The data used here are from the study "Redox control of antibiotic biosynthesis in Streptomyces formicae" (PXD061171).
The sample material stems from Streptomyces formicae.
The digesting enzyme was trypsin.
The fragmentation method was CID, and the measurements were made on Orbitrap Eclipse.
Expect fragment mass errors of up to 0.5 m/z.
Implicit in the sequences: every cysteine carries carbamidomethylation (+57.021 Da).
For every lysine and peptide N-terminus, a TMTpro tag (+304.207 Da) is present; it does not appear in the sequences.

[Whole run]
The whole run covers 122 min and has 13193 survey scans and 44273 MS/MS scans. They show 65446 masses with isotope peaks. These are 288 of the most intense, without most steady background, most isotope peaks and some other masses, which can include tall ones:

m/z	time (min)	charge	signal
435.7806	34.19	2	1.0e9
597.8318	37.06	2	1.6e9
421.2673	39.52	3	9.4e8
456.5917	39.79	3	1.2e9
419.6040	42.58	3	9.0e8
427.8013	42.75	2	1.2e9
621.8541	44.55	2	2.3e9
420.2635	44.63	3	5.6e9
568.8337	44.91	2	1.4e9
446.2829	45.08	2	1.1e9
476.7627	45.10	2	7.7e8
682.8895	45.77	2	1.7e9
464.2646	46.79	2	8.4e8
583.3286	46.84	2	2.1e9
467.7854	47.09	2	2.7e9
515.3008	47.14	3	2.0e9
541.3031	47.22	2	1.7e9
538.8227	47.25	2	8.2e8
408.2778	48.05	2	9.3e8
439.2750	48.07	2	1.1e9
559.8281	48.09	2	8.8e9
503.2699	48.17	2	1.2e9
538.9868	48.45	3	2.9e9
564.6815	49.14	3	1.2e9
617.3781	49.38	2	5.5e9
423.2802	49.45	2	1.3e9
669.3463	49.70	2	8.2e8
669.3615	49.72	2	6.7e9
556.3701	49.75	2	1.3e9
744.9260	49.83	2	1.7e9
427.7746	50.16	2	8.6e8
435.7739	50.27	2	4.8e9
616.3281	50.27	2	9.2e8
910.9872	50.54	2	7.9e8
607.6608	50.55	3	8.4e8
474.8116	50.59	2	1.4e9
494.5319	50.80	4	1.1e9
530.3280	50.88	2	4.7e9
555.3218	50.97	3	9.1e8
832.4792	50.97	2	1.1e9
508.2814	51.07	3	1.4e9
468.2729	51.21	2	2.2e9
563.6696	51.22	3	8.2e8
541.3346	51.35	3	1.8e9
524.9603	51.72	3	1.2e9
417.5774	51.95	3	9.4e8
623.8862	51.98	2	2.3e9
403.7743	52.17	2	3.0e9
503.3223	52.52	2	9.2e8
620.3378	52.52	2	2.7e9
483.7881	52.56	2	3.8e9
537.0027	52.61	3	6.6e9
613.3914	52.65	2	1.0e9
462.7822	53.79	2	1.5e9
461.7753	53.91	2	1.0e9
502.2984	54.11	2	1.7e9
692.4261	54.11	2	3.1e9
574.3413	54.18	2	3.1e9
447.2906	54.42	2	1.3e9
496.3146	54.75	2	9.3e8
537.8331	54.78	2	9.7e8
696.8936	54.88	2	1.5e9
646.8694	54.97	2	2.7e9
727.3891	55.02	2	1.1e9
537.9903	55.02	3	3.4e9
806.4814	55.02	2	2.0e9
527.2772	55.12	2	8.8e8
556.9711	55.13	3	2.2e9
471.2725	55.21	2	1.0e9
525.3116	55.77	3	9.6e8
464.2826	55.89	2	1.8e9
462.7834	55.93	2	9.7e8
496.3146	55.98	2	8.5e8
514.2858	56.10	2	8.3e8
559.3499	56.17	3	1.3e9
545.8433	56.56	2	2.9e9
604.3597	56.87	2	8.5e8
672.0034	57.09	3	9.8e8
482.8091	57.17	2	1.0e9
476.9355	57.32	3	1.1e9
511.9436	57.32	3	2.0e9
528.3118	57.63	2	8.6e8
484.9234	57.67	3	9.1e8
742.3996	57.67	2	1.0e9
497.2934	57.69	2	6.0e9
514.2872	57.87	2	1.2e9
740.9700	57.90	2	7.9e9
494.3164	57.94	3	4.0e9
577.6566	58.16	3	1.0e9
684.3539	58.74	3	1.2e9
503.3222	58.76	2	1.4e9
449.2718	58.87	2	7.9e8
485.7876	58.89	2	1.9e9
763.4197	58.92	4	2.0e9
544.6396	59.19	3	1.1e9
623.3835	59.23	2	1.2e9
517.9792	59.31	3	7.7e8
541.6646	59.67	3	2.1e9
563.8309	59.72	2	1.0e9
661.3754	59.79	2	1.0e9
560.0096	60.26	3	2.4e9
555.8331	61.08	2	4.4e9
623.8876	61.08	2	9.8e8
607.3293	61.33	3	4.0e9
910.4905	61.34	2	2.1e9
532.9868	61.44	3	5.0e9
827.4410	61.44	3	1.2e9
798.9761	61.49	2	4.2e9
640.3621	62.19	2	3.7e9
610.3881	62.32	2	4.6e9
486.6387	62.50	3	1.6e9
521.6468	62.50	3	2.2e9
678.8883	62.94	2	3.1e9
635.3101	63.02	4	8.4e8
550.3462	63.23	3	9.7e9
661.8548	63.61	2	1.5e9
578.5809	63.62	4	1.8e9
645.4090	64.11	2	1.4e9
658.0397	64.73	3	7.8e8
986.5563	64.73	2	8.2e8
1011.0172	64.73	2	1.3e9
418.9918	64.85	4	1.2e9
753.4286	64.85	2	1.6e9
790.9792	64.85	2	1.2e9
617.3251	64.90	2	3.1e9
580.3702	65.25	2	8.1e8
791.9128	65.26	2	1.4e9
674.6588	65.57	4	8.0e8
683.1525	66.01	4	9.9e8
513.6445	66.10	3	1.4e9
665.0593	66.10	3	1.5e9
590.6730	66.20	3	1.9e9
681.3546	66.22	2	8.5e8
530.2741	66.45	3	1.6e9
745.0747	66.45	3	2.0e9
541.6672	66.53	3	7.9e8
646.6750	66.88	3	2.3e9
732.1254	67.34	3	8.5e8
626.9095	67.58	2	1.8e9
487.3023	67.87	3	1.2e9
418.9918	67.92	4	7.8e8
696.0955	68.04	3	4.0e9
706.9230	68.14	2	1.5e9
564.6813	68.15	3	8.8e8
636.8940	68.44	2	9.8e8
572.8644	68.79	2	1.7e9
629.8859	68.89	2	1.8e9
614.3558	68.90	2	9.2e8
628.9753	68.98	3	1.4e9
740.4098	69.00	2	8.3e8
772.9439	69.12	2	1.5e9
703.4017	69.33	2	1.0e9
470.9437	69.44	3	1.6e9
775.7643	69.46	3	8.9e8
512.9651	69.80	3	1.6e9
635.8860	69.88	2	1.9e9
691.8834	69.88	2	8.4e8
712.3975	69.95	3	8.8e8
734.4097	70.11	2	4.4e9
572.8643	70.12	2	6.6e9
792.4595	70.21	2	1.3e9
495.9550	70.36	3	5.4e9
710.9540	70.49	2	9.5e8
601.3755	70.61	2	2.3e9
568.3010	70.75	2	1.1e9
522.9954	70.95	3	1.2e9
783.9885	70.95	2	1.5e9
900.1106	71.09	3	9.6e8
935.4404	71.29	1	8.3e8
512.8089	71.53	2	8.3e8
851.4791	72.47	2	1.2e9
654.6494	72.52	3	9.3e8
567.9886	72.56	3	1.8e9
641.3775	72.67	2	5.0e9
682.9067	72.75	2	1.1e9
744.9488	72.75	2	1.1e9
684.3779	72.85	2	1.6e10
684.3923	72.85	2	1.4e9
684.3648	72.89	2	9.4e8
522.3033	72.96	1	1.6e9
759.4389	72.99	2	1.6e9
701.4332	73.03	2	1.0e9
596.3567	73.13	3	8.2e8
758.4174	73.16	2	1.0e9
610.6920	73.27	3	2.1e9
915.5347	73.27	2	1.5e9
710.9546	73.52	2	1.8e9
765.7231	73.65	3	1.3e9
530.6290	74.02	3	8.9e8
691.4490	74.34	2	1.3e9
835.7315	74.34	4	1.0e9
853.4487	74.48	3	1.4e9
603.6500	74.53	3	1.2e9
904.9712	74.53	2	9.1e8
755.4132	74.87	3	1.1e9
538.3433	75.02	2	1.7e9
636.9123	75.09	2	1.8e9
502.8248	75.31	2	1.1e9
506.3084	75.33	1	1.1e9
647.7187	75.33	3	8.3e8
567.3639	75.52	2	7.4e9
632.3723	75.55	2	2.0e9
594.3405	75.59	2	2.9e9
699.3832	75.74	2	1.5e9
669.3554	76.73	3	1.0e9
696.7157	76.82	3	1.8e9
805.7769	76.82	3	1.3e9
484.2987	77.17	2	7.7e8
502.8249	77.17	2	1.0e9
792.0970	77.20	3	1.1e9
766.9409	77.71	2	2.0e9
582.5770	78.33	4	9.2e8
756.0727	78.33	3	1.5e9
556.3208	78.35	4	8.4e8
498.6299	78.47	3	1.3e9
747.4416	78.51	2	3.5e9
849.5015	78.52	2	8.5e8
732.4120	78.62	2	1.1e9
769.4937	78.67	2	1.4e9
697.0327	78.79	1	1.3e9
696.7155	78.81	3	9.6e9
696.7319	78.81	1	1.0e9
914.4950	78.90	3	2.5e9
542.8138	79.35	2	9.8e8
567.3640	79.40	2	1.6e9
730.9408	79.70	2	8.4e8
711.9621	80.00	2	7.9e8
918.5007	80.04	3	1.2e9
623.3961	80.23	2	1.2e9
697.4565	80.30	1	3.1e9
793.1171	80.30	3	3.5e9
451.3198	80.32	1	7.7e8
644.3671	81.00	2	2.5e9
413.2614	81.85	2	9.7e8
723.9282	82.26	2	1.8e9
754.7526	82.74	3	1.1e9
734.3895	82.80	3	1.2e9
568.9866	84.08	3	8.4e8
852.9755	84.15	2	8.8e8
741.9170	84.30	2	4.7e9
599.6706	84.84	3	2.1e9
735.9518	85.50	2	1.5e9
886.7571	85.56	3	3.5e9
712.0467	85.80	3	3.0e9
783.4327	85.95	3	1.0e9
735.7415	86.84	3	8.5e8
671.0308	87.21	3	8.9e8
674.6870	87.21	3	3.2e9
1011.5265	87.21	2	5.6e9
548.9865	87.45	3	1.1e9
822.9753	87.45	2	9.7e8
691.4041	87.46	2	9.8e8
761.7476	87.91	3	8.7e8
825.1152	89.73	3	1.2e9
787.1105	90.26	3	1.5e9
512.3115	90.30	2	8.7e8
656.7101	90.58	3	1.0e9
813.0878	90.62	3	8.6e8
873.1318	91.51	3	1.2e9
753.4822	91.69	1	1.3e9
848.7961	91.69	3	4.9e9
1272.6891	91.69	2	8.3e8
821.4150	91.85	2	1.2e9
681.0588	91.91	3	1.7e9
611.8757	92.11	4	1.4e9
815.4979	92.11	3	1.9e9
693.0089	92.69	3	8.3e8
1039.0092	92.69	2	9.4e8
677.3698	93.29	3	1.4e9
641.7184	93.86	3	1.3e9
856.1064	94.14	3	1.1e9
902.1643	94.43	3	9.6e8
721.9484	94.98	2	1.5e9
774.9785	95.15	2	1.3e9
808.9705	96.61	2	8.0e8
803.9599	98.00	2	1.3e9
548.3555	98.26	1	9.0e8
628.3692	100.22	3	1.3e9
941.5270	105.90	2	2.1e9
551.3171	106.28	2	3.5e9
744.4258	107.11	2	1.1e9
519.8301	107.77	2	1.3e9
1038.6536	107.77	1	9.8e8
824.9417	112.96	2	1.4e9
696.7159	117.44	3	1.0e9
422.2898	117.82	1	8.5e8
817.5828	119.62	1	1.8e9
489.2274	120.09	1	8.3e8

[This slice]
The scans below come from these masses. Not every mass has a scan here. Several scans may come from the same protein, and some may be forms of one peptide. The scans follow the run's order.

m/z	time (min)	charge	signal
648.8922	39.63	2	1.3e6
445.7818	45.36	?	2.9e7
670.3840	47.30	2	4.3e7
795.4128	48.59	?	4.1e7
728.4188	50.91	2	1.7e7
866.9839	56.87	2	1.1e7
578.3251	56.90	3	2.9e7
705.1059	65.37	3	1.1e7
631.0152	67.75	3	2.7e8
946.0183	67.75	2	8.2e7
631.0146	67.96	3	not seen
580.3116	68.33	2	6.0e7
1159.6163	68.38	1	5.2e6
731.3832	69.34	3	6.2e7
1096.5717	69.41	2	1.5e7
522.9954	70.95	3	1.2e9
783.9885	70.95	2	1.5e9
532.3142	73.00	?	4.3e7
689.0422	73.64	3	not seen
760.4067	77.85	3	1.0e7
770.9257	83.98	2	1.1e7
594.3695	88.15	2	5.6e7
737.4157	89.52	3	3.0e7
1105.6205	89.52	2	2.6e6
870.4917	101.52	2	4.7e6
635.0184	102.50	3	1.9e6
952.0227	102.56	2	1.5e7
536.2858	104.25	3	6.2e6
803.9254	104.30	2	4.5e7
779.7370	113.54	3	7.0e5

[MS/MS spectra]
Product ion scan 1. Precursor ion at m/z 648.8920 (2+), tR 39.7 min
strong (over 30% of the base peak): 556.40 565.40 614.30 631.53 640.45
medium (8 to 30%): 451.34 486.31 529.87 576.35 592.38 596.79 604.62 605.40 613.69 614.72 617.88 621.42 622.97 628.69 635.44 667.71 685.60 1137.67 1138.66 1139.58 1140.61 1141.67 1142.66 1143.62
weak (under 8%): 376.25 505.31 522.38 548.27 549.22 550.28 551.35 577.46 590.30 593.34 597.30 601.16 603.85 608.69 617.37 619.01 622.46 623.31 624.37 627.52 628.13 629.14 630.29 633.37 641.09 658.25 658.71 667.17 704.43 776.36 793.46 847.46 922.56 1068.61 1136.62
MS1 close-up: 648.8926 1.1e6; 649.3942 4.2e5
Sequence: AEAQAAK
Match confidence: 55%
Alternatives: AADAAAAK 5%
The fragments do not clearly separate these candidates.
From: ALF repeat-containing protein (J4032_28315, A0ABY3WQD2), if the peptide is right
Explained peaks, taking the likeliest candidate: 451.34 y1, 576.35 b3, 522.38 y2, 548.27 a3, 376.25 b1

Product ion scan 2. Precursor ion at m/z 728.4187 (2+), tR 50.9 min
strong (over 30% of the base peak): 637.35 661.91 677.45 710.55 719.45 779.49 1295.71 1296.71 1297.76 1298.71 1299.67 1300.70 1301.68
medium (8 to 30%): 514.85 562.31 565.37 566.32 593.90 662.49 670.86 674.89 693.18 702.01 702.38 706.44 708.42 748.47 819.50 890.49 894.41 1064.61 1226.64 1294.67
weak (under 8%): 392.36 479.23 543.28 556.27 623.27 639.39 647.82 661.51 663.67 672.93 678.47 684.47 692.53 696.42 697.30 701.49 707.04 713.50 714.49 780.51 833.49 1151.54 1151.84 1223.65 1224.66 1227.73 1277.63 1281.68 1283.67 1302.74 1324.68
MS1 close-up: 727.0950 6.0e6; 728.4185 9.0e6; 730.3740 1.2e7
Sequence: SGLDAAAKD
Match confidence: 99%
From: Maltose/maltodextrin ABC transporter, substrate binding periplasmic protein MalE (KY5_2223, A0A291Q685)
Explained peaks: 661.91 b8^2, 677.45 b4, 719.45 precursor-18^2, 779.49 y5, 637.35 y3, 890.49 b7, 819.50 b6, 566.32 y2, 708.42 y4, 1064.61 y8, 894.41 y6, 748.47 b5, 562.31 b3, 678.47 b4 13C, 392.36 b1, 780.51 y5 13C

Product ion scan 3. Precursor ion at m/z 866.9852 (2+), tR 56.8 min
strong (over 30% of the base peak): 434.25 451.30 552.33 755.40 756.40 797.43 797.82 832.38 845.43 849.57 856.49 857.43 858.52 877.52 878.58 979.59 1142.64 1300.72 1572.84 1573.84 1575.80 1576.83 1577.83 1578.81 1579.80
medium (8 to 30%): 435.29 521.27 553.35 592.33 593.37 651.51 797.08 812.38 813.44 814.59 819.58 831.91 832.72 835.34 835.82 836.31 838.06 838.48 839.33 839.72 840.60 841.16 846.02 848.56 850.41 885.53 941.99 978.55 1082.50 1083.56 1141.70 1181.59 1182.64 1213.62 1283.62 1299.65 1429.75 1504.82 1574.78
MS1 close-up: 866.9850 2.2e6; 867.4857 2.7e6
Sequence: ESAYTPEVTK
Match confidence: 99%
From: Maltose/maltodextrin ABC transporter, substrate binding periplasmic protein MalE (KY5_2223, A0A291Q685)
Explained peaks: 877.52 y5, 856.49 b5, 755.40 b4, 552.33 y2, 451.30 y1, 434.25 b1, 651.51 y3, 978.55 y6, 592.33 b3, 838.48 b5-18, 1082.50 b7, 1299.65 y9, 1181.59 b8, 521.27 b2, 1141.70 y7, 593.37 b3 13C, 553.35 y2 13C, 435.29 b1 13C

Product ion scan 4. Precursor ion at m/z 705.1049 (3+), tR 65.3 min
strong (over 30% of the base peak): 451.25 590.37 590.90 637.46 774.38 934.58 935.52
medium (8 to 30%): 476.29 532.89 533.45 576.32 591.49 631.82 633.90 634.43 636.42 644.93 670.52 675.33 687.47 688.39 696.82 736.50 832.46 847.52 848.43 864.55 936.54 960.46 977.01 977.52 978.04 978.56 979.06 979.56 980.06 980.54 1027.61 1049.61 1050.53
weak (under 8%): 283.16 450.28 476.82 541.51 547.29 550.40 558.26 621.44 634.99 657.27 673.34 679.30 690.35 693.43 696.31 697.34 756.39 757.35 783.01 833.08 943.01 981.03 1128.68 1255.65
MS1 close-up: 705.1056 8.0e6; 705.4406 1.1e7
Sequence: KITIN(deam)SPEAVK
Match confidence: 98%
From: Maltose/maltodextrin ABC transporter, substrate binding periplasmic protein MalE (KY5_2223, A0A291Q685)
Explained peaks: 590.37 b5^2, 934.58 y6, 935.52 y6 13C, 451.25 y1, 847.52 y5, 633.90 b6^2, 532.89 b4^2, 848.43 y5 13C, 1049.61 y7, 832.46 b10^2 or b2-18, 476.29 b3^2, 550.40 y2, 621.44 y3

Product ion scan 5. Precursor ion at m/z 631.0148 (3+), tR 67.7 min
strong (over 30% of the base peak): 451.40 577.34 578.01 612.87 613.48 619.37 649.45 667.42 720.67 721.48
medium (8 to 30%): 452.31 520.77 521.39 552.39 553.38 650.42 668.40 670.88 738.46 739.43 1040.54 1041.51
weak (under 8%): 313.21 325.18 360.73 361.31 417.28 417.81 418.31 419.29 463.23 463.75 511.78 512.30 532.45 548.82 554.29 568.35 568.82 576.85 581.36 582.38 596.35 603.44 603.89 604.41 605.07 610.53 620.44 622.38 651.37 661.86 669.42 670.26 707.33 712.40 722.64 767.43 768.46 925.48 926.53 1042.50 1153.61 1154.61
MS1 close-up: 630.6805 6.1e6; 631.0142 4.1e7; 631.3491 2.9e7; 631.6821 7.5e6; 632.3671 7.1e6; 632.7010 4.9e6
Sequence: LYGEGTDLADTK
Match confidence: 99%
From: Maltose/maltodextrin ABC transporter, substrate binding periplasmic protein MalE (KY5_2223, A0A291Q685)
Explained peaks: 612.87 b9^2, 451.40 y1, 667.42 y3, 720.67 b11^2, 577.34 b8^2, 649.45 y3-18, 552.39 y2, 1040.54 b7, 668.40 y3 13C, 738.46 y4, 520.77 b7^2, 452.31 y1 13C, 739.43 y4 13C, 767.43 b4, 418.31 b1, 581.36 b2, 1153.61 b8, 768.46 b4 13C, 925.48 b6, 463.23 b6^2, 568.35 b8-18^2, 419.29 b1 13C

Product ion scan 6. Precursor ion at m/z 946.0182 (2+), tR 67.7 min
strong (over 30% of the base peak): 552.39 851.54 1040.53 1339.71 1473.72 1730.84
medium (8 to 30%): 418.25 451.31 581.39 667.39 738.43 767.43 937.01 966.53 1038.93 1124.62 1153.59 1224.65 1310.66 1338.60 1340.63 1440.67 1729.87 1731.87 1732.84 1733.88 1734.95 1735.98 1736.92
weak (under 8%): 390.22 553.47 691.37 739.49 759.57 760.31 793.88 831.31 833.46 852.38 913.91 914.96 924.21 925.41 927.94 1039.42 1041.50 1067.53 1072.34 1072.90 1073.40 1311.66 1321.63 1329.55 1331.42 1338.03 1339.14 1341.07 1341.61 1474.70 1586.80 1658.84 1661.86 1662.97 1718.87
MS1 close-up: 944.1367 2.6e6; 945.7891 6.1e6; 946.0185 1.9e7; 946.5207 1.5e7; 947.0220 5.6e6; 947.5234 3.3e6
The same neutral mass as scan 5, in a different charge state and at about the same time. Recurring here: that scan's b2, b4, b7, b8, y1, y2, y3 and y4.
Sequence: LYGEGTDLADTK
Match confidence: 99%
From: Maltose/maltodextrin ABC transporter, substrate binding periplasmic protein MalE (KY5_2223, A0A291Q685)
Explained peaks: 1339.71 b10, 552.39 y2, 1473.72 y11, 1040.53 b7, 851.54 y5, 1124.62 y8, 767.43 b4, 1310.66 y10, 418.25 b1, 667.39 y3, 1224.65 b9, 1153.59 b8, 937.01 precursor-18^2, 581.39 b2, 1340.63 b10 13C, 738.43 y4, 1440.67 b11, 451.31 y1, 966.53 y6, 1474.70 y11 13C, 390.22 a1, 1321.63 b10-18, 1041.50 b7 13C, 1067.53 y7, 833.46 y5-18, 852.38 y5 13C

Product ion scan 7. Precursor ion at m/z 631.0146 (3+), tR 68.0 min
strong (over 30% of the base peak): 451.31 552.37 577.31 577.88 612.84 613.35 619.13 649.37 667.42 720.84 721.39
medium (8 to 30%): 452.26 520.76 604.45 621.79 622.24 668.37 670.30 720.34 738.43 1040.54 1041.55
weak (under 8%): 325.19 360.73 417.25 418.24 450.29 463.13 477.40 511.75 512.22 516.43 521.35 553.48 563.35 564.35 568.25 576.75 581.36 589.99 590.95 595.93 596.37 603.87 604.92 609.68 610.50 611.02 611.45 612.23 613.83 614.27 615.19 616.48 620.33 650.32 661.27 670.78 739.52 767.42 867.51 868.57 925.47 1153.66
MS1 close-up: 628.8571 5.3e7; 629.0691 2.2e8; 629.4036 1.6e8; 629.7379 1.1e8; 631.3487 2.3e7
Same neutral mass as scan 6, at another charge and at about the same time. Recurring here: that scan's b2, b4, b7, b8, y1, y2, y3 and y4.
Sequence: LYGEGTDLADTK
Match confidence: 99%
From: Maltose/maltodextrin ABC transporter, substrate binding periplasmic protein MalE (KY5_2223, A0A291Q685)
Explained peaks: 612.84 b9^2, 720.84 b11^2, 577.31 b8^2, 451.31 y1, 667.42 y3, 649.37 y3-18, 552.37 y2, 520.76 b7^2, 1040.54 b7, 738.43 y4, 1041.55 b7 13C, 668.37 y3 13C, 670.30 b10^2, 452.26 y1 13C, 767.42 b4, 581.36 b2, 418.24 b1, 739.52 y4 13C, 925.47 b6, 1153.66 b8, 553.48 y2 13C

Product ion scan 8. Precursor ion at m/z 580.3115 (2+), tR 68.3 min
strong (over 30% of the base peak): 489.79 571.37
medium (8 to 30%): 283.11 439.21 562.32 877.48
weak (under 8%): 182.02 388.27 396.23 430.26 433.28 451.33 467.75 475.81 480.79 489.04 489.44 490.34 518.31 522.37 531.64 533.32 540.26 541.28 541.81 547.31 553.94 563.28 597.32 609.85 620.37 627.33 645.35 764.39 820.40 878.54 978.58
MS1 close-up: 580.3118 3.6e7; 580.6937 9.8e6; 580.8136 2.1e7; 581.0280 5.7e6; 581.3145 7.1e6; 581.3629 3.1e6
Sequence: DISGSLTY
Match confidence: 99%
From: Maltose/maltodextrin ABC transporter, substrate binding periplasmic protein MalE (KY5_2223, A0A291Q685)
Explained peaks: 571.37 precursor-18^2, 877.48 b6, 283.11 y2, 522.37 y5-18, 764.39 b5, 978.58 b7, 540.26 y5, 533.32 b2, 620.37 b3, 396.23 y3, 878.54 b6 13C

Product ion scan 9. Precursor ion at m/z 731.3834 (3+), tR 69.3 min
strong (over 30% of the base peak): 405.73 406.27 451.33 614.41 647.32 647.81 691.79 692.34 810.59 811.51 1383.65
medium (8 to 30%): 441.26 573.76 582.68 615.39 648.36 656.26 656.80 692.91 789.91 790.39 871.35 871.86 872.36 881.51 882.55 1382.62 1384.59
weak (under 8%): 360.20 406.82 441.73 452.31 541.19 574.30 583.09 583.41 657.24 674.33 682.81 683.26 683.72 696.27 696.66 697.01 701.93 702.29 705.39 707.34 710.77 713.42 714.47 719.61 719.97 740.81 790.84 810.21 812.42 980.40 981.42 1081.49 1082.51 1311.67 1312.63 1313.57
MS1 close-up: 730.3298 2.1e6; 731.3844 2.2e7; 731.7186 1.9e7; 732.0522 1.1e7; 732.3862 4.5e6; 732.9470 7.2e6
Sequence: WDTSDATTEAPVYK
Match confidence: 99%
From: Maltose/maltodextrin ABC transporter, substrate binding periplasmic protein MalE (KY5_2223, A0A291Q685)
Explained peaks: 810.59 y4, 691.79 b10^2, 811.51 y4 13C, 405.73 y4^2, 614.41 y2, 647.32 b9-18^2, 451.33 y1, 1382.62 b10, 615.39 y2 13C, 656.80 b9^2, 789.91 b12^2, 871.86 b13^2, 441.26 y5^2, 881.51 y5, 582.68 b8-18^2, 713.42 y3, 682.81 b10-18^2, 1081.49 b7, 452.31 y1 13C, 1311.67 b9, 541.19 b7^2, 707.34 b3, 980.40 b6, 714.47 y3 13C, 981.42 b6 13C

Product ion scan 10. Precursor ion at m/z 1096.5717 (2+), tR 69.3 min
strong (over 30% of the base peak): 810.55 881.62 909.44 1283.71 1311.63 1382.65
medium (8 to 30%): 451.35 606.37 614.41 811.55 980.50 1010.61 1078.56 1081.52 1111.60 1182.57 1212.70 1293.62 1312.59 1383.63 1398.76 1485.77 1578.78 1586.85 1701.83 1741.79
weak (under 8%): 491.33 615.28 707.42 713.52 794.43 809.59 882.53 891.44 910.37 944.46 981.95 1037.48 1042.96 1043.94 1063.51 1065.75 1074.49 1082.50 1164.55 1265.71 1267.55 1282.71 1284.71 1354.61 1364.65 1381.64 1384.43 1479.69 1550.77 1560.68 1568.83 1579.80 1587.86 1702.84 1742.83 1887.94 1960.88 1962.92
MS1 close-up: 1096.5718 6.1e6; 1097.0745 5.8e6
The same neutral mass as scan 9, at another charge and at about the same time. Shared peaks include that scan's b7, b9, b10, y1, y2, y3, y4 and y5.
Sequence: WDTSDATTEAPVYK
Match confidence: 99%
From: Maltose/maltodextrin ABC transporter, substrate binding periplasmic protein MalE (KY5_2223, A0A291Q685)
Explained peaks: 1382.65 b10, 810.55 y4, 1311.63 b9, 909.44 b5, 1283.71 y9, 881.62 y5, 1578.78 b12, 1586.85 y12, 614.41 y2, 606.37 b2, 980.50 b6, 1741.79 b13, 451.35 y1, 1383.63 b10 13C, 1212.70 y8, 1111.60 y7, 1081.52 b7, 1010.61 y6, 1701.83 y13, 1293.62 b9-18, 1485.77 y11, 811.55 y4 13C, 1312.59 b9 13C, 1182.57 b8, 1398.76 y10, 491.33 b1, 910.37 b5 13C, 1284.71 y9 13C, 1587.86 y12 13C, 1164.55 b8-18, 1364.65 b10-18, 1579.80 b12 13C, 882.53 y5 13C, 794.43 b4, 1063.51 b7-18, 1742.83 b13 13C, 707.42 b3, 1702.84 y13 13C, 713.52 y3, 1381.64 y10-17, 1354.61 a10, 1479.69 b11, 1265.71 y9-18, 1082.50 b7 13C, 1568.83 y12-18, 1560.68 b12-18, 891.44 b5-18, 1550.77 a12, 615.28 y2 13C

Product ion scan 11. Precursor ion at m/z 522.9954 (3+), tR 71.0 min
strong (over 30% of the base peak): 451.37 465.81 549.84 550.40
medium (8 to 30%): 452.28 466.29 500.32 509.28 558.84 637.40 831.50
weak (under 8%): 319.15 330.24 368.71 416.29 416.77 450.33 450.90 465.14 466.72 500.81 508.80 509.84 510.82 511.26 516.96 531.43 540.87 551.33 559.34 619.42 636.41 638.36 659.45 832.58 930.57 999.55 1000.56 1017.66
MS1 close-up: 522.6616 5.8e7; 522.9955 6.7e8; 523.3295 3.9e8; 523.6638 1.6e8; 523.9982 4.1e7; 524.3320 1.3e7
Sequence: ILQGDVSVK
Match confidence: 99%
From: Maltose/maltodextrin ABC transporter, substrate binding periplasmic protein MalE (KY5_2223, A0A291Q685)
Explained peaks: 549.84 b8-18^2, 451.37 y1, 550.40 y2, 465.81 b6^2, 509.28 b7^2, 637.40 y3, 558.84 b8^2, 500.32 b7-18^2, 452.28 y1 13C, 831.50 b5, 999.55 b7-18, 416.29 b5^2, 638.36 y3 13C, 930.57 b6, 319.15 y3^2, 368.71 y4^2, 516.96 precursor-18^3, 619.42 y3-18, 832.58 b5 13C, 551.33 y2 13C, 659.45 b3, 531.43 b2

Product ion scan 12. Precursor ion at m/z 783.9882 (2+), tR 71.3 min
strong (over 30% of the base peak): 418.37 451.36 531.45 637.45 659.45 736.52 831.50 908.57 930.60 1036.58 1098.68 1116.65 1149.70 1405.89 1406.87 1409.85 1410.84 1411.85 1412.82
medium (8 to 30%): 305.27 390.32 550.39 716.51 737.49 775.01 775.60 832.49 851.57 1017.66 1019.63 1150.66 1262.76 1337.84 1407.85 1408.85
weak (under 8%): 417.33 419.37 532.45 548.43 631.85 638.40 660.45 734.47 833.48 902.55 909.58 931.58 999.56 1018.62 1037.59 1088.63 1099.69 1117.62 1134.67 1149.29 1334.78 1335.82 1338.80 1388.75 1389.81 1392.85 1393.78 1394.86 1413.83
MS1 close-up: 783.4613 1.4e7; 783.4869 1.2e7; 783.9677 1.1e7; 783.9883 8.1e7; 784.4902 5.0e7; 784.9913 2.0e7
The same neutral mass as scan 11, in a different charge state and at about the same time. Recurring here: scan 11's b2, b3, b5, b6, y1, y2 and y3.
Sequence: ILQGDVSVK
Match confidence: 99%
From: Maltose/maltodextrin ABC transporter, substrate binding periplasmic protein MalE (KY5_2223, A0A291Q685)
Explained peaks: 1149.70 y8, 831.50 b5, 736.52 y4, 418.37 b1, 451.36 y1, 908.57 y6, 637.45 y3, 659.45 b3, 930.60 b6, 1036.58 y7, 531.45 b2, 1116.65 b8, 1098.68 b8-18, 1017.66 b7, 390.32 a1, 775.01 precursor-18^2, 550.39 y2, 1019.63 y7-17, 1150.66 y8 13C, 851.57 y5, 716.51 b4, 737.49 y4 13C, 832.49 b5 13C, 909.58 y6 13C, 931.58 b6 13C, 1037.59 y7 13C, 1117.62 b8 13C, 999.56 b7-18, 660.45 b3 13C, 638.40 y3 13C, 1088.63 a8, 902.55 a6, 417.33 y5-18^2, 419.37 b1 13C

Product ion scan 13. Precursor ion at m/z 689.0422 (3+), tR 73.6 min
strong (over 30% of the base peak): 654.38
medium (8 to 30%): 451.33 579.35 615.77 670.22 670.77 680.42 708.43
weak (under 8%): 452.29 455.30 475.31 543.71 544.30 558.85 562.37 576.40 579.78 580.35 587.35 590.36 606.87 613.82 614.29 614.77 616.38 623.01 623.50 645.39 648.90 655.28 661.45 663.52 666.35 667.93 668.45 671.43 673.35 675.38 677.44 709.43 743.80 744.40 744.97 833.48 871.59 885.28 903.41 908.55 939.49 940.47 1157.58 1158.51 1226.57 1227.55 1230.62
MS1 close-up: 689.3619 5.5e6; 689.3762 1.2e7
Sequence: YENVEFASIEQK
Match confidence: 90%
From: Maltose/maltodextrin ABC transporter, substrate binding periplasmic protein MalE (KY5_2223, A0A291Q685)
Explained peaks: 708.43 y3, 579.35 y2 or b7^2, 670.22 b9-18^2, 451.33 y1, 613.82 b8-18^2, 709.43 y3 13C, 623.01 b8^2, 452.29 y1 13C, 562.37 y2-17, 1157.58 b7

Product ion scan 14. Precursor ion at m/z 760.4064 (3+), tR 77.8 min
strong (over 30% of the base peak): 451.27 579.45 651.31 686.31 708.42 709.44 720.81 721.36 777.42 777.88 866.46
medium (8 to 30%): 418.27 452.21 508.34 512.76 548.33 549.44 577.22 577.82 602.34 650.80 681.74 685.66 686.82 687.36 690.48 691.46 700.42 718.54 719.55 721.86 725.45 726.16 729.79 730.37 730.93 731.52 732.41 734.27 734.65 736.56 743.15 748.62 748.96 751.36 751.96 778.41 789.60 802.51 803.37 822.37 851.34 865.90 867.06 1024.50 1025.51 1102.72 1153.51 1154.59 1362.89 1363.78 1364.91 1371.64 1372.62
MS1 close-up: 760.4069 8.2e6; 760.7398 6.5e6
Relative to scan 13, the neutral mass is about 214.09 Da heavier. Shared peaks include scan 13's y1 and y3. Shifted by that mass, divided by the ion's charge: that scan's b7 to 1371.64 (b9 here), b8^2 to 729.79 (b10^2 here).
Sequence: VDYENVEFASIEQK
Match confidence: 99%
From: Maltose/maltodextrin ABC transporter, substrate binding periplasmic protein MalE (KY5_2223, A0A291Q685)
Explained peaks: 708.42 y3, 451.27 y1, 579.45 y2, 777.42 b11-18^2, 651.31 b8^2, 720.81 b10-18^2, 709.44 y3 13C, 686.31 b9^2, 577.22 b7^2, 1153.51 b7, 729.79 b10^2, 1024.50 b6, 1154.59 b7 13C, 691.46 y3-17, 690.48 y3-18, 452.21 y1 13C, 1372.62 b9 13C, 1025.51 b6 13C, 1371.64 b9

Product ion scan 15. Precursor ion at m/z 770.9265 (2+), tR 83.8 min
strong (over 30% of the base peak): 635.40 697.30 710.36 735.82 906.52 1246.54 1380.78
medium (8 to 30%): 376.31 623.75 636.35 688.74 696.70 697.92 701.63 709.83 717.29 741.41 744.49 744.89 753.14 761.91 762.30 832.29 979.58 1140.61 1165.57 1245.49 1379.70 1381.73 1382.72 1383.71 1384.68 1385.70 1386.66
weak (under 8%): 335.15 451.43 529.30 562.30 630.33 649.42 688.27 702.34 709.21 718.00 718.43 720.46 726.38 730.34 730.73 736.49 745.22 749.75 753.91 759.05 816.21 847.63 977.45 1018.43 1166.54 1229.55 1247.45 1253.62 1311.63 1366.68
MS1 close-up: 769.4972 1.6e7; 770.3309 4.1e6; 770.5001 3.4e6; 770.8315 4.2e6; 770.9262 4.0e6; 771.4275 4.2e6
Sequence: AWSAADAYLLR
Match confidence: 99%
From: Ribosomal RNA large subunit methyltransferase G (rlmG, A0A291Q2X9)
Explained peaks: 635.40 y5, 906.52 b6, 1165.57 y10, 762.30 precursor-18^2, 376.31 b1, 979.58 y9, 636.35 y5 13C, 1140.61 b8, 562.30 b2, 1253.62 b9, 720.46 b4, 649.42 b3, 977.45 b7, 702.34 b4-18, 1166.54 y10 13C, 1366.68 b10

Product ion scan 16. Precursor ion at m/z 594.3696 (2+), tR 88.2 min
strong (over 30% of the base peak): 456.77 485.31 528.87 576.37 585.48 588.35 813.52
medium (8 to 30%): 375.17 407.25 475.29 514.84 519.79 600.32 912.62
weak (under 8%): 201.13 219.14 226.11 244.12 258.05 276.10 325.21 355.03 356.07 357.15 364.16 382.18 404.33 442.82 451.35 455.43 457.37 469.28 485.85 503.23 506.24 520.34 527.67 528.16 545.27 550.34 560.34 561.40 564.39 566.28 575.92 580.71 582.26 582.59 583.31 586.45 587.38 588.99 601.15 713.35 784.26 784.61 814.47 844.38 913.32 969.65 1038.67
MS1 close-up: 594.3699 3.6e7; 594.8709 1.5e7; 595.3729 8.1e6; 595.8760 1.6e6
Sequence: VALPQVGSL
Match confidence: 99%
From: Maltose/maltodextrin ABC transporter, substrate binding periplasmic protein MalE (KY5_2223, A0A291Q685)
Explained peaks: 585.48 precursor-18^2, 588.35 b3, 813.52 b5, 600.32 y6, 912.62 b6, 375.17 y4, 475.29 b2, 404.33 b1, 969.65 b7, 560.34 a3, 357.15 y4-18, 276.10 y3, 582.26 y6-18, 219.14 y2, 814.47 b5 13C, 457.37 b2-18, 601.15 y6 13C, 713.35 y7

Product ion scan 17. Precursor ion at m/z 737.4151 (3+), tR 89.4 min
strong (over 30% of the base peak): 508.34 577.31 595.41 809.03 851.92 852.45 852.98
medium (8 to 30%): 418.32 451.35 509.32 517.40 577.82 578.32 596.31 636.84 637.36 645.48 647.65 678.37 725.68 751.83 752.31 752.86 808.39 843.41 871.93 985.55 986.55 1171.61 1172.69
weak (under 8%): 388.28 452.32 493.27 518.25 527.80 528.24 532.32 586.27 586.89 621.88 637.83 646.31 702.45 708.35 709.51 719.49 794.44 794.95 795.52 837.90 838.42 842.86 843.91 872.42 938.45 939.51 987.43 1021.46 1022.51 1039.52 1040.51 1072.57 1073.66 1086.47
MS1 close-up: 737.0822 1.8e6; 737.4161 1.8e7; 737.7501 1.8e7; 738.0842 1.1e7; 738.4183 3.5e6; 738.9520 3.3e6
Sequence: LVQGPWSVTDDLSGK
Match confidence: 99%
From: Maltose/maltodextrin ABC transporter, substrate binding periplasmic protein MalE (KY5_2223, A0A291Q685)
Explained peaks: 508.34 y2, 852.45 b13^2, 595.41 y3, 577.31 b8-18^2 or y3-18, 808.39 b12^2, 451.35 y1, 509.32 y2 13C, 752.31 b11^2, 596.31 y3 13C, 517.40 b2, 645.48 b3, 418.32 b1, 637.36 b9^2, 1171.61 b8, 985.55 b6, 1039.52 y7, 702.45 b4, 1040.51 y7 13C, 527.80 b7-18^2, 518.25 b2 13C, 938.45 y6, 1072.57 b7, 452.32 y1 13C, 646.31 b3 13C, 939.51 y6 13C

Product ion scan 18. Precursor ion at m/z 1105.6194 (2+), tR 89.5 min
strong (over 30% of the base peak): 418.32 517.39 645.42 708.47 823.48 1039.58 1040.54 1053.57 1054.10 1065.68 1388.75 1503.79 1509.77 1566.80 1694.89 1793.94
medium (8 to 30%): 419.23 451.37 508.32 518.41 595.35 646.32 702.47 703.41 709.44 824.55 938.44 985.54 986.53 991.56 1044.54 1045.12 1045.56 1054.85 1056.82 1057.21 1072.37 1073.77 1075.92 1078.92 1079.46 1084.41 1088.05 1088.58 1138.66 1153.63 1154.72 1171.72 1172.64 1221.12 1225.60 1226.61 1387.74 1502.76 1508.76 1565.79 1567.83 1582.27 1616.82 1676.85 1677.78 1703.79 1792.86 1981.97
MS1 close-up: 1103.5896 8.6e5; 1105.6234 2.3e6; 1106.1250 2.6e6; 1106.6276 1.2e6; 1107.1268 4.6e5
Same neutral mass as scan 17, at another charge and at about the same time. Shared peaks include that scan's b4, b6, b8, y1, y2, y3, y6 and y7.
Sequence: LVQGPWSVTDDLSGK
Match confidence: 99%
From: Maltose/maltodextrin ABC transporter, substrate binding periplasmic protein MalE (KY5_2223, A0A291Q685)
Explained peaks: 1039.58 y7, 823.48 y5, 645.42 b3, 1040.54 y7 13C, 418.32 b1, 517.39 b2, 708.47 y4, 595.35 y3, 1565.79 y12, 1677.78 y13-17 13C, 1508.76 y11, 702.47 b4, 985.54 b6, 824.55 y5 13C, 1225.60 y9, 1226.61 y9 13C, 1676.85 y13-17, 1387.74 b10, 1502.76 b11, 709.44 y4 13C, 1154.72 b8-17, 938.44 y6, 1153.63 b8-18, 1171.72 b8, 508.32 y2, 986.53 b6 13C, 451.37 y1, 646.32 b3 13C, 1138.66 y8, 1792.86 y14, 419.23 b1 13C, 703.41 b4 13C, 518.41 b2 13C

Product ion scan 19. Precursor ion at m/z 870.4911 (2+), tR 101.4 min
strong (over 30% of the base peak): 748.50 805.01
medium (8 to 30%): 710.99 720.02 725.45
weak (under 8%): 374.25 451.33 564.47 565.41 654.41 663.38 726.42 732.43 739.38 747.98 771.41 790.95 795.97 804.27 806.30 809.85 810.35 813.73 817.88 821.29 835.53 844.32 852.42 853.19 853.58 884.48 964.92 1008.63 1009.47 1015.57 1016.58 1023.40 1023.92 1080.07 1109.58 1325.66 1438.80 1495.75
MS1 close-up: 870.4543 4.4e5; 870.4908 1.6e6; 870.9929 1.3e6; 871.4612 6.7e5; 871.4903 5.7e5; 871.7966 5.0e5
Sequence: TYGVPSVTDTLGIL
Match confidence: 90%
From: Maltose/maltodextrin ABC transporter, substrate binding periplasmic protein MalE (KY5_2223, A0A291Q685)
Explained peaks: 725.45 b4, 720.02 b11^2, 1015.57 y10, 1008.63 b7, 1495.75 b12, 1109.58 b8, 1438.80 b11, 726.42 b4 13C, 1016.58 y10 13C, 1325.66 b10, 1009.47 b7 13C

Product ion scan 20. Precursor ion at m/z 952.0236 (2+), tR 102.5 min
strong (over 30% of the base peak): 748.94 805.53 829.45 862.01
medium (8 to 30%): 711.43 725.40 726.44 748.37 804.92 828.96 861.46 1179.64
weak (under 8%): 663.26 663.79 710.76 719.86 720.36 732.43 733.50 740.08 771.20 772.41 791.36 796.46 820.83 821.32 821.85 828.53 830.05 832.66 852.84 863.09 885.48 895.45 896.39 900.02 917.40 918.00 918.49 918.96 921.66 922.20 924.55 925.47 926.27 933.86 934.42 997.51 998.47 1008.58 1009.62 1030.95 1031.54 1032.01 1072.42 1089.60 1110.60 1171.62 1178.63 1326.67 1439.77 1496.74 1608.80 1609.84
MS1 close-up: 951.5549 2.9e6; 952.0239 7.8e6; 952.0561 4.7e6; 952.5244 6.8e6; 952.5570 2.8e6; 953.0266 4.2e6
Against scan 19, the neutral mass is about 163.07 Da heavier. Recurring here: that scan's b4 and b7. Shifted by that mass: that scan's y10 to 1178.63 (y11 here).
Sequence: TYGVPSVTDTLGILY
Match confidence: 60%
From: Maltose/maltodextrin ABC transporter, substrate binding periplasmic protein MalE (KY5_2223, A0A291Q685), if the peptide is right
Explained peaks: 725.40 b4, 1608.80 b13, 1178.63 y11, 1609.84 b13 13C, 1008.58 b7

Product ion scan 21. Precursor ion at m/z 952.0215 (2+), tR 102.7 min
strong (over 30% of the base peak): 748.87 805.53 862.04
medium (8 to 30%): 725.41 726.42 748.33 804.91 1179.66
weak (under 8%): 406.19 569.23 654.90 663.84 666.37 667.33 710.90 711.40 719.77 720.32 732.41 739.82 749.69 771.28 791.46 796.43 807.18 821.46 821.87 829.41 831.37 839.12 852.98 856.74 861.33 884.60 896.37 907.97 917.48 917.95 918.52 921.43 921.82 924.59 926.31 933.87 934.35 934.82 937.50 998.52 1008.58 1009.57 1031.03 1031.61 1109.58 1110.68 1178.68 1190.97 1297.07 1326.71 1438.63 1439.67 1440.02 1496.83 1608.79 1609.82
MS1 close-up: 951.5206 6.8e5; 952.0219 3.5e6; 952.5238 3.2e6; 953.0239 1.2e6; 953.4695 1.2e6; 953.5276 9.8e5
Relative to scan 19, the neutral mass is about 163.06 Da heavier. The peaks in common include scan 19's b4 and b7. Moved by the same mass: that scan's y10 to 1178.68 (y11 here).
Sequence: TYGVPSVTDTLGILY
Match confidence: 90%
From: Maltose/maltodextrin ABC transporter, substrate binding periplasmic protein MalE (KY5_2223, A0A291Q685)
Explained peaks: 725.41 b4, 726.42 b4 13C, 1608.79 b13, 1178.68 y11, 1609.82 b13 13C, 1008.58 b7

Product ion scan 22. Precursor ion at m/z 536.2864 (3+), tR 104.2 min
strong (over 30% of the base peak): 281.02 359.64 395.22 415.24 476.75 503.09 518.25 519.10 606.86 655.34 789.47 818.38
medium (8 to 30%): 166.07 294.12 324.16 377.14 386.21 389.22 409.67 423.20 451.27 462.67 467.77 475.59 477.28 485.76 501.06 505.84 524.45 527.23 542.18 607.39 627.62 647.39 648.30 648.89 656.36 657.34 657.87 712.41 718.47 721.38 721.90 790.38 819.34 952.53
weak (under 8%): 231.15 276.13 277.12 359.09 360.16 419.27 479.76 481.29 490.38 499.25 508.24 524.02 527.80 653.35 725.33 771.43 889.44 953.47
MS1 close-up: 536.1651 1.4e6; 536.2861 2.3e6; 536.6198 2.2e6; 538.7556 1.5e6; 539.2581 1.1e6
Sequence: NLDAAYLFTQF
Match confidence: 99%
From: Maltose/maltodextrin ABC transporter, substrate binding periplasmic protein MalE (KY5_2223, A0A291Q685)
Explained peaks: 476.75 b6^2, 395.22 y3, 655.34 y5, 606.86 b8^2, 818.38 y6, 789.47 b5, 657.34 b9^2, 718.47 b4, 721.38 b10^2, 952.53 b6, 647.39 b3, 819.34 y6 13C, 542.18 y4, 467.77 b6-18^2, 166.07 y1, 294.12 y2, 524.45 b7-18^2, 790.38 b5 13C, 656.36 y5 13C, 712.41 b10-18^2, 386.21 b5-18^2, 771.43 b5-18, 276.13 y2-18, 953.47 b6 13C, 889.44 y7, 419.27 b1

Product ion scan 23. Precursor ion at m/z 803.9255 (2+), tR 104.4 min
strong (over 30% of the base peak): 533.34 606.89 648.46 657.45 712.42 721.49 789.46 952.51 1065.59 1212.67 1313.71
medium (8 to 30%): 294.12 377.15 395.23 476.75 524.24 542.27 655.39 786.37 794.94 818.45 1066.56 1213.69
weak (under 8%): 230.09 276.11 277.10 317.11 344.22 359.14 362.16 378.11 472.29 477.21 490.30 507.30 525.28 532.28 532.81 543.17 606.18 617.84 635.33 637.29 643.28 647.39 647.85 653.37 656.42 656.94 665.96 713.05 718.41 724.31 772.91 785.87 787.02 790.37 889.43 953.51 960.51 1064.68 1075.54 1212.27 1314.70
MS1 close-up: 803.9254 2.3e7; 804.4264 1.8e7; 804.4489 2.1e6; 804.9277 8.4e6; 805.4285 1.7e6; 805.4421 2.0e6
The same neutral mass as scan 22, in a different charge state and at about the same time. The peaks in common include that scan's b5, b6, y2, y3, y4, y5, y6 and y7.
Sequence: NLDAAYLFTQF
Match confidence: 99%
From: Maltose/maltodextrin ABC transporter, substrate binding periplasmic protein MalE (KY5_2223, A0A291Q685)
Explained peaks: 1065.59 b7, 1212.67 b8, 952.51 b6, 1313.71 b9, 789.46 b5, 794.94 precursor-18^2, 542.27 y4, 655.39 y5, 395.23 y3, 818.45 y6, 377.15 y3-18, 1066.56 b7 13C, 1213.69 b8 13C, 294.12 y2, 524.24 y4-18, 718.41 b4, 1314.70 b9 13C, 276.11 y2-18, 953.51 b6 13C, 637.29 y5-18, 889.43 y7, 647.39 b3, 532.28 b2, 543.17 y4 13C, 790.37 b5 13C, 656.42 y5 13C, 960.51 y8, 1075.54 y9

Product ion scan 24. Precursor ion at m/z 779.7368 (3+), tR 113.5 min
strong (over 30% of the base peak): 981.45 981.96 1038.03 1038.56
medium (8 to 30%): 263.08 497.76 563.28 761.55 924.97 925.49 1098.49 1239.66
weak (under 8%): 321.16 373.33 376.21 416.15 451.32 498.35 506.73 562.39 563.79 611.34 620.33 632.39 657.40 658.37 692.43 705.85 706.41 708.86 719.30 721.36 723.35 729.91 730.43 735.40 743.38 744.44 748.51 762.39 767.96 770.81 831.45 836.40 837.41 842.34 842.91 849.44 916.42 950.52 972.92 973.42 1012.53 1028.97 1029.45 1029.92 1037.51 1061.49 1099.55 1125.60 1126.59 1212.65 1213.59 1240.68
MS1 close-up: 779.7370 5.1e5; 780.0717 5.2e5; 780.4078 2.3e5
Sequence: TGVEGTYLNPDSYFLLPF
Match confidence: 90%
From: Maltose/maltodextrin ABC transporter, substrate binding periplasmic protein MalE (KY5_2223, A0A291Q685)
Explained peaks: 1038.03 b16^2, 981.45 b15^2, 263.08 y2, 924.97 b14^2, 563.28 b8^2, 1098.49 y9, 1239.66 b9, 497.76 b7-18^2, 1212.65 y10, 1125.60 b8, 1012.53 b7, 1099.55 y9 13C, 849.44 b6, 831.45 b6-18, 620.33 b9^2, 1213.59 y10 13C, 730.43 b5-18, 1126.59 b8 13C, 1240.68 b9 13C, 748.51 b5, 376.21 y3, 562.39 b3

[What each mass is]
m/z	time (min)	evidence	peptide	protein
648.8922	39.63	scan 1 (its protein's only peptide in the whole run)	AEAQAAK (uncertain)	ALF repeat-containing protein (A0ABY3WQD2), if the peptide is right (rests on one peptide)
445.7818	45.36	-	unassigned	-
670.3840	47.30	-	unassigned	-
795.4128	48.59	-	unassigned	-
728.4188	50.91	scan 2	SGLDAAAKD	Maltose/maltodextrin ABC transporter, substrate binding periplasmic protein MalE (A0A291Q685)
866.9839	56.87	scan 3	ESAYTPEVTK	Maltose/maltodextrin ABC transporter, substrate binding periplasmic protein MalE (A0A291Q685)
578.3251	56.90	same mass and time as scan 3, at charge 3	ESAYTPEVTK	Maltose/maltodextrin ABC transporter, substrate binding periplasmic protein MalE (A0A291Q685)
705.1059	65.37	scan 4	KITIN(deam)SPEAVK	Maltose/maltodextrin ABC transporter, substrate binding periplasmic protein MalE (A0A291Q685)
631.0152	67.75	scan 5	LYGEGTDLADTK	Maltose/maltodextrin ABC transporter, substrate binding periplasmic protein MalE (A0A291Q685)
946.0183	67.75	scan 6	LYGEGTDLADTK	Maltose/maltodextrin ABC transporter, substrate binding periplasmic protein MalE (A0A291Q685)
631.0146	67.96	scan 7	LYGEGTDLADTK	Maltose/maltodextrin ABC transporter, substrate binding periplasmic protein MalE (A0A291Q685)
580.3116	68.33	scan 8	DISGSLTY	Maltose/maltodextrin ABC transporter, substrate binding periplasmic protein MalE (A0A291Q685)
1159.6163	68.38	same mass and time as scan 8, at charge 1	DISGSLTY	Maltose/maltodextrin ABC transporter, substrate binding periplasmic protein MalE (A0A291Q685)
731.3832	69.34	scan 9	WDTSDATTEAPVYK	Maltose/maltodextrin ABC transporter, substrate binding periplasmic protein MalE (A0A291Q685)
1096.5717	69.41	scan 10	WDTSDATTEAPVYK	Maltose/maltodextrin ABC transporter, substrate binding periplasmic protein MalE (A0A291Q685)
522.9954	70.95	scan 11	ILQGDVSVK	Maltose/maltodextrin ABC transporter, substrate binding periplasmic protein MalE (A0A291Q685)
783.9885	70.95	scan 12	ILQGDVSVK	Maltose/maltodextrin ABC transporter, substrate binding periplasmic protein MalE (A0A291Q685)
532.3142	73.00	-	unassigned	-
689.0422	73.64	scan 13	YENVEFASIEQK	Maltose/maltodextrin ABC transporter, substrate binding periplasmic protein MalE (A0A291Q685)
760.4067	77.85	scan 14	VDYENVEFASIEQK	Maltose/maltodextrin ABC transporter, substrate binding periplasmic protein MalE (A0A291Q685)
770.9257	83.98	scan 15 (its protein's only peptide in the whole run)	AWSAADAYLLR	rlmG (rests on one peptide)
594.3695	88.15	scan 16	VALPQVGSL	Maltose/maltodextrin ABC transporter, substrate binding periplasmic protein MalE (A0A291Q685)
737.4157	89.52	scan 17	LVQGPWSVTDDLSGK	Maltose/maltodextrin ABC transporter, substrate binding periplasmic protein MalE (A0A291Q685)
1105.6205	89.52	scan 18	LVQGPWSVTDDLSGK	Maltose/maltodextrin ABC transporter, substrate binding periplasmic protein MalE (A0A291Q685)
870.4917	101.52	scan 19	TYGVPSVTDTLGIL	Maltose/maltodextrin ABC transporter, substrate binding periplasmic protein MalE (A0A291Q685)
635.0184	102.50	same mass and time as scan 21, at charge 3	TYGVPSVTDTLGILY	Maltose/maltodextrin ABC transporter, substrate binding periplasmic protein MalE (A0A291Q685)
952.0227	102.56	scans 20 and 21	TYGVPSVTDTLGILY	Maltose/maltodextrin ABC transporter, substrate binding periplasmic protein MalE (A0A291Q685)
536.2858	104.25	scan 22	NLDAAYLFTQF	Maltose/maltodextrin ABC transporter, substrate binding periplasmic protein MalE (A0A291Q685)
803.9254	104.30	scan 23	NLDAAYLFTQF	Maltose/maltodextrin ABC transporter, substrate binding periplasmic protein MalE (A0A291Q685)
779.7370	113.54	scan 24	TGVEGTYLNPDSYFLLPF	Maltose/maltodextrin ABC transporter, substrate binding periplasmic protein MalE (A0A291Q685)

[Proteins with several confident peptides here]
- Scans 2, 3, 4, 5, 6, 7, 8, 9, 10, 11, 12, 13, 14, 16, 17, 18, 19, 21, 22, 23 and 24: 15 peptides of Maltose/maltodextrin ABC transporter, substrate binding periplasmic protein MalE (KY5_2223, A0A291Q685). These scans cover residues 38-59, 74-87, 148-162, 193-222, 225-235, 272-286, 325-335, 356-365, 383-391 and 402-419 of its 431 residues. Scan 20 may belong here too.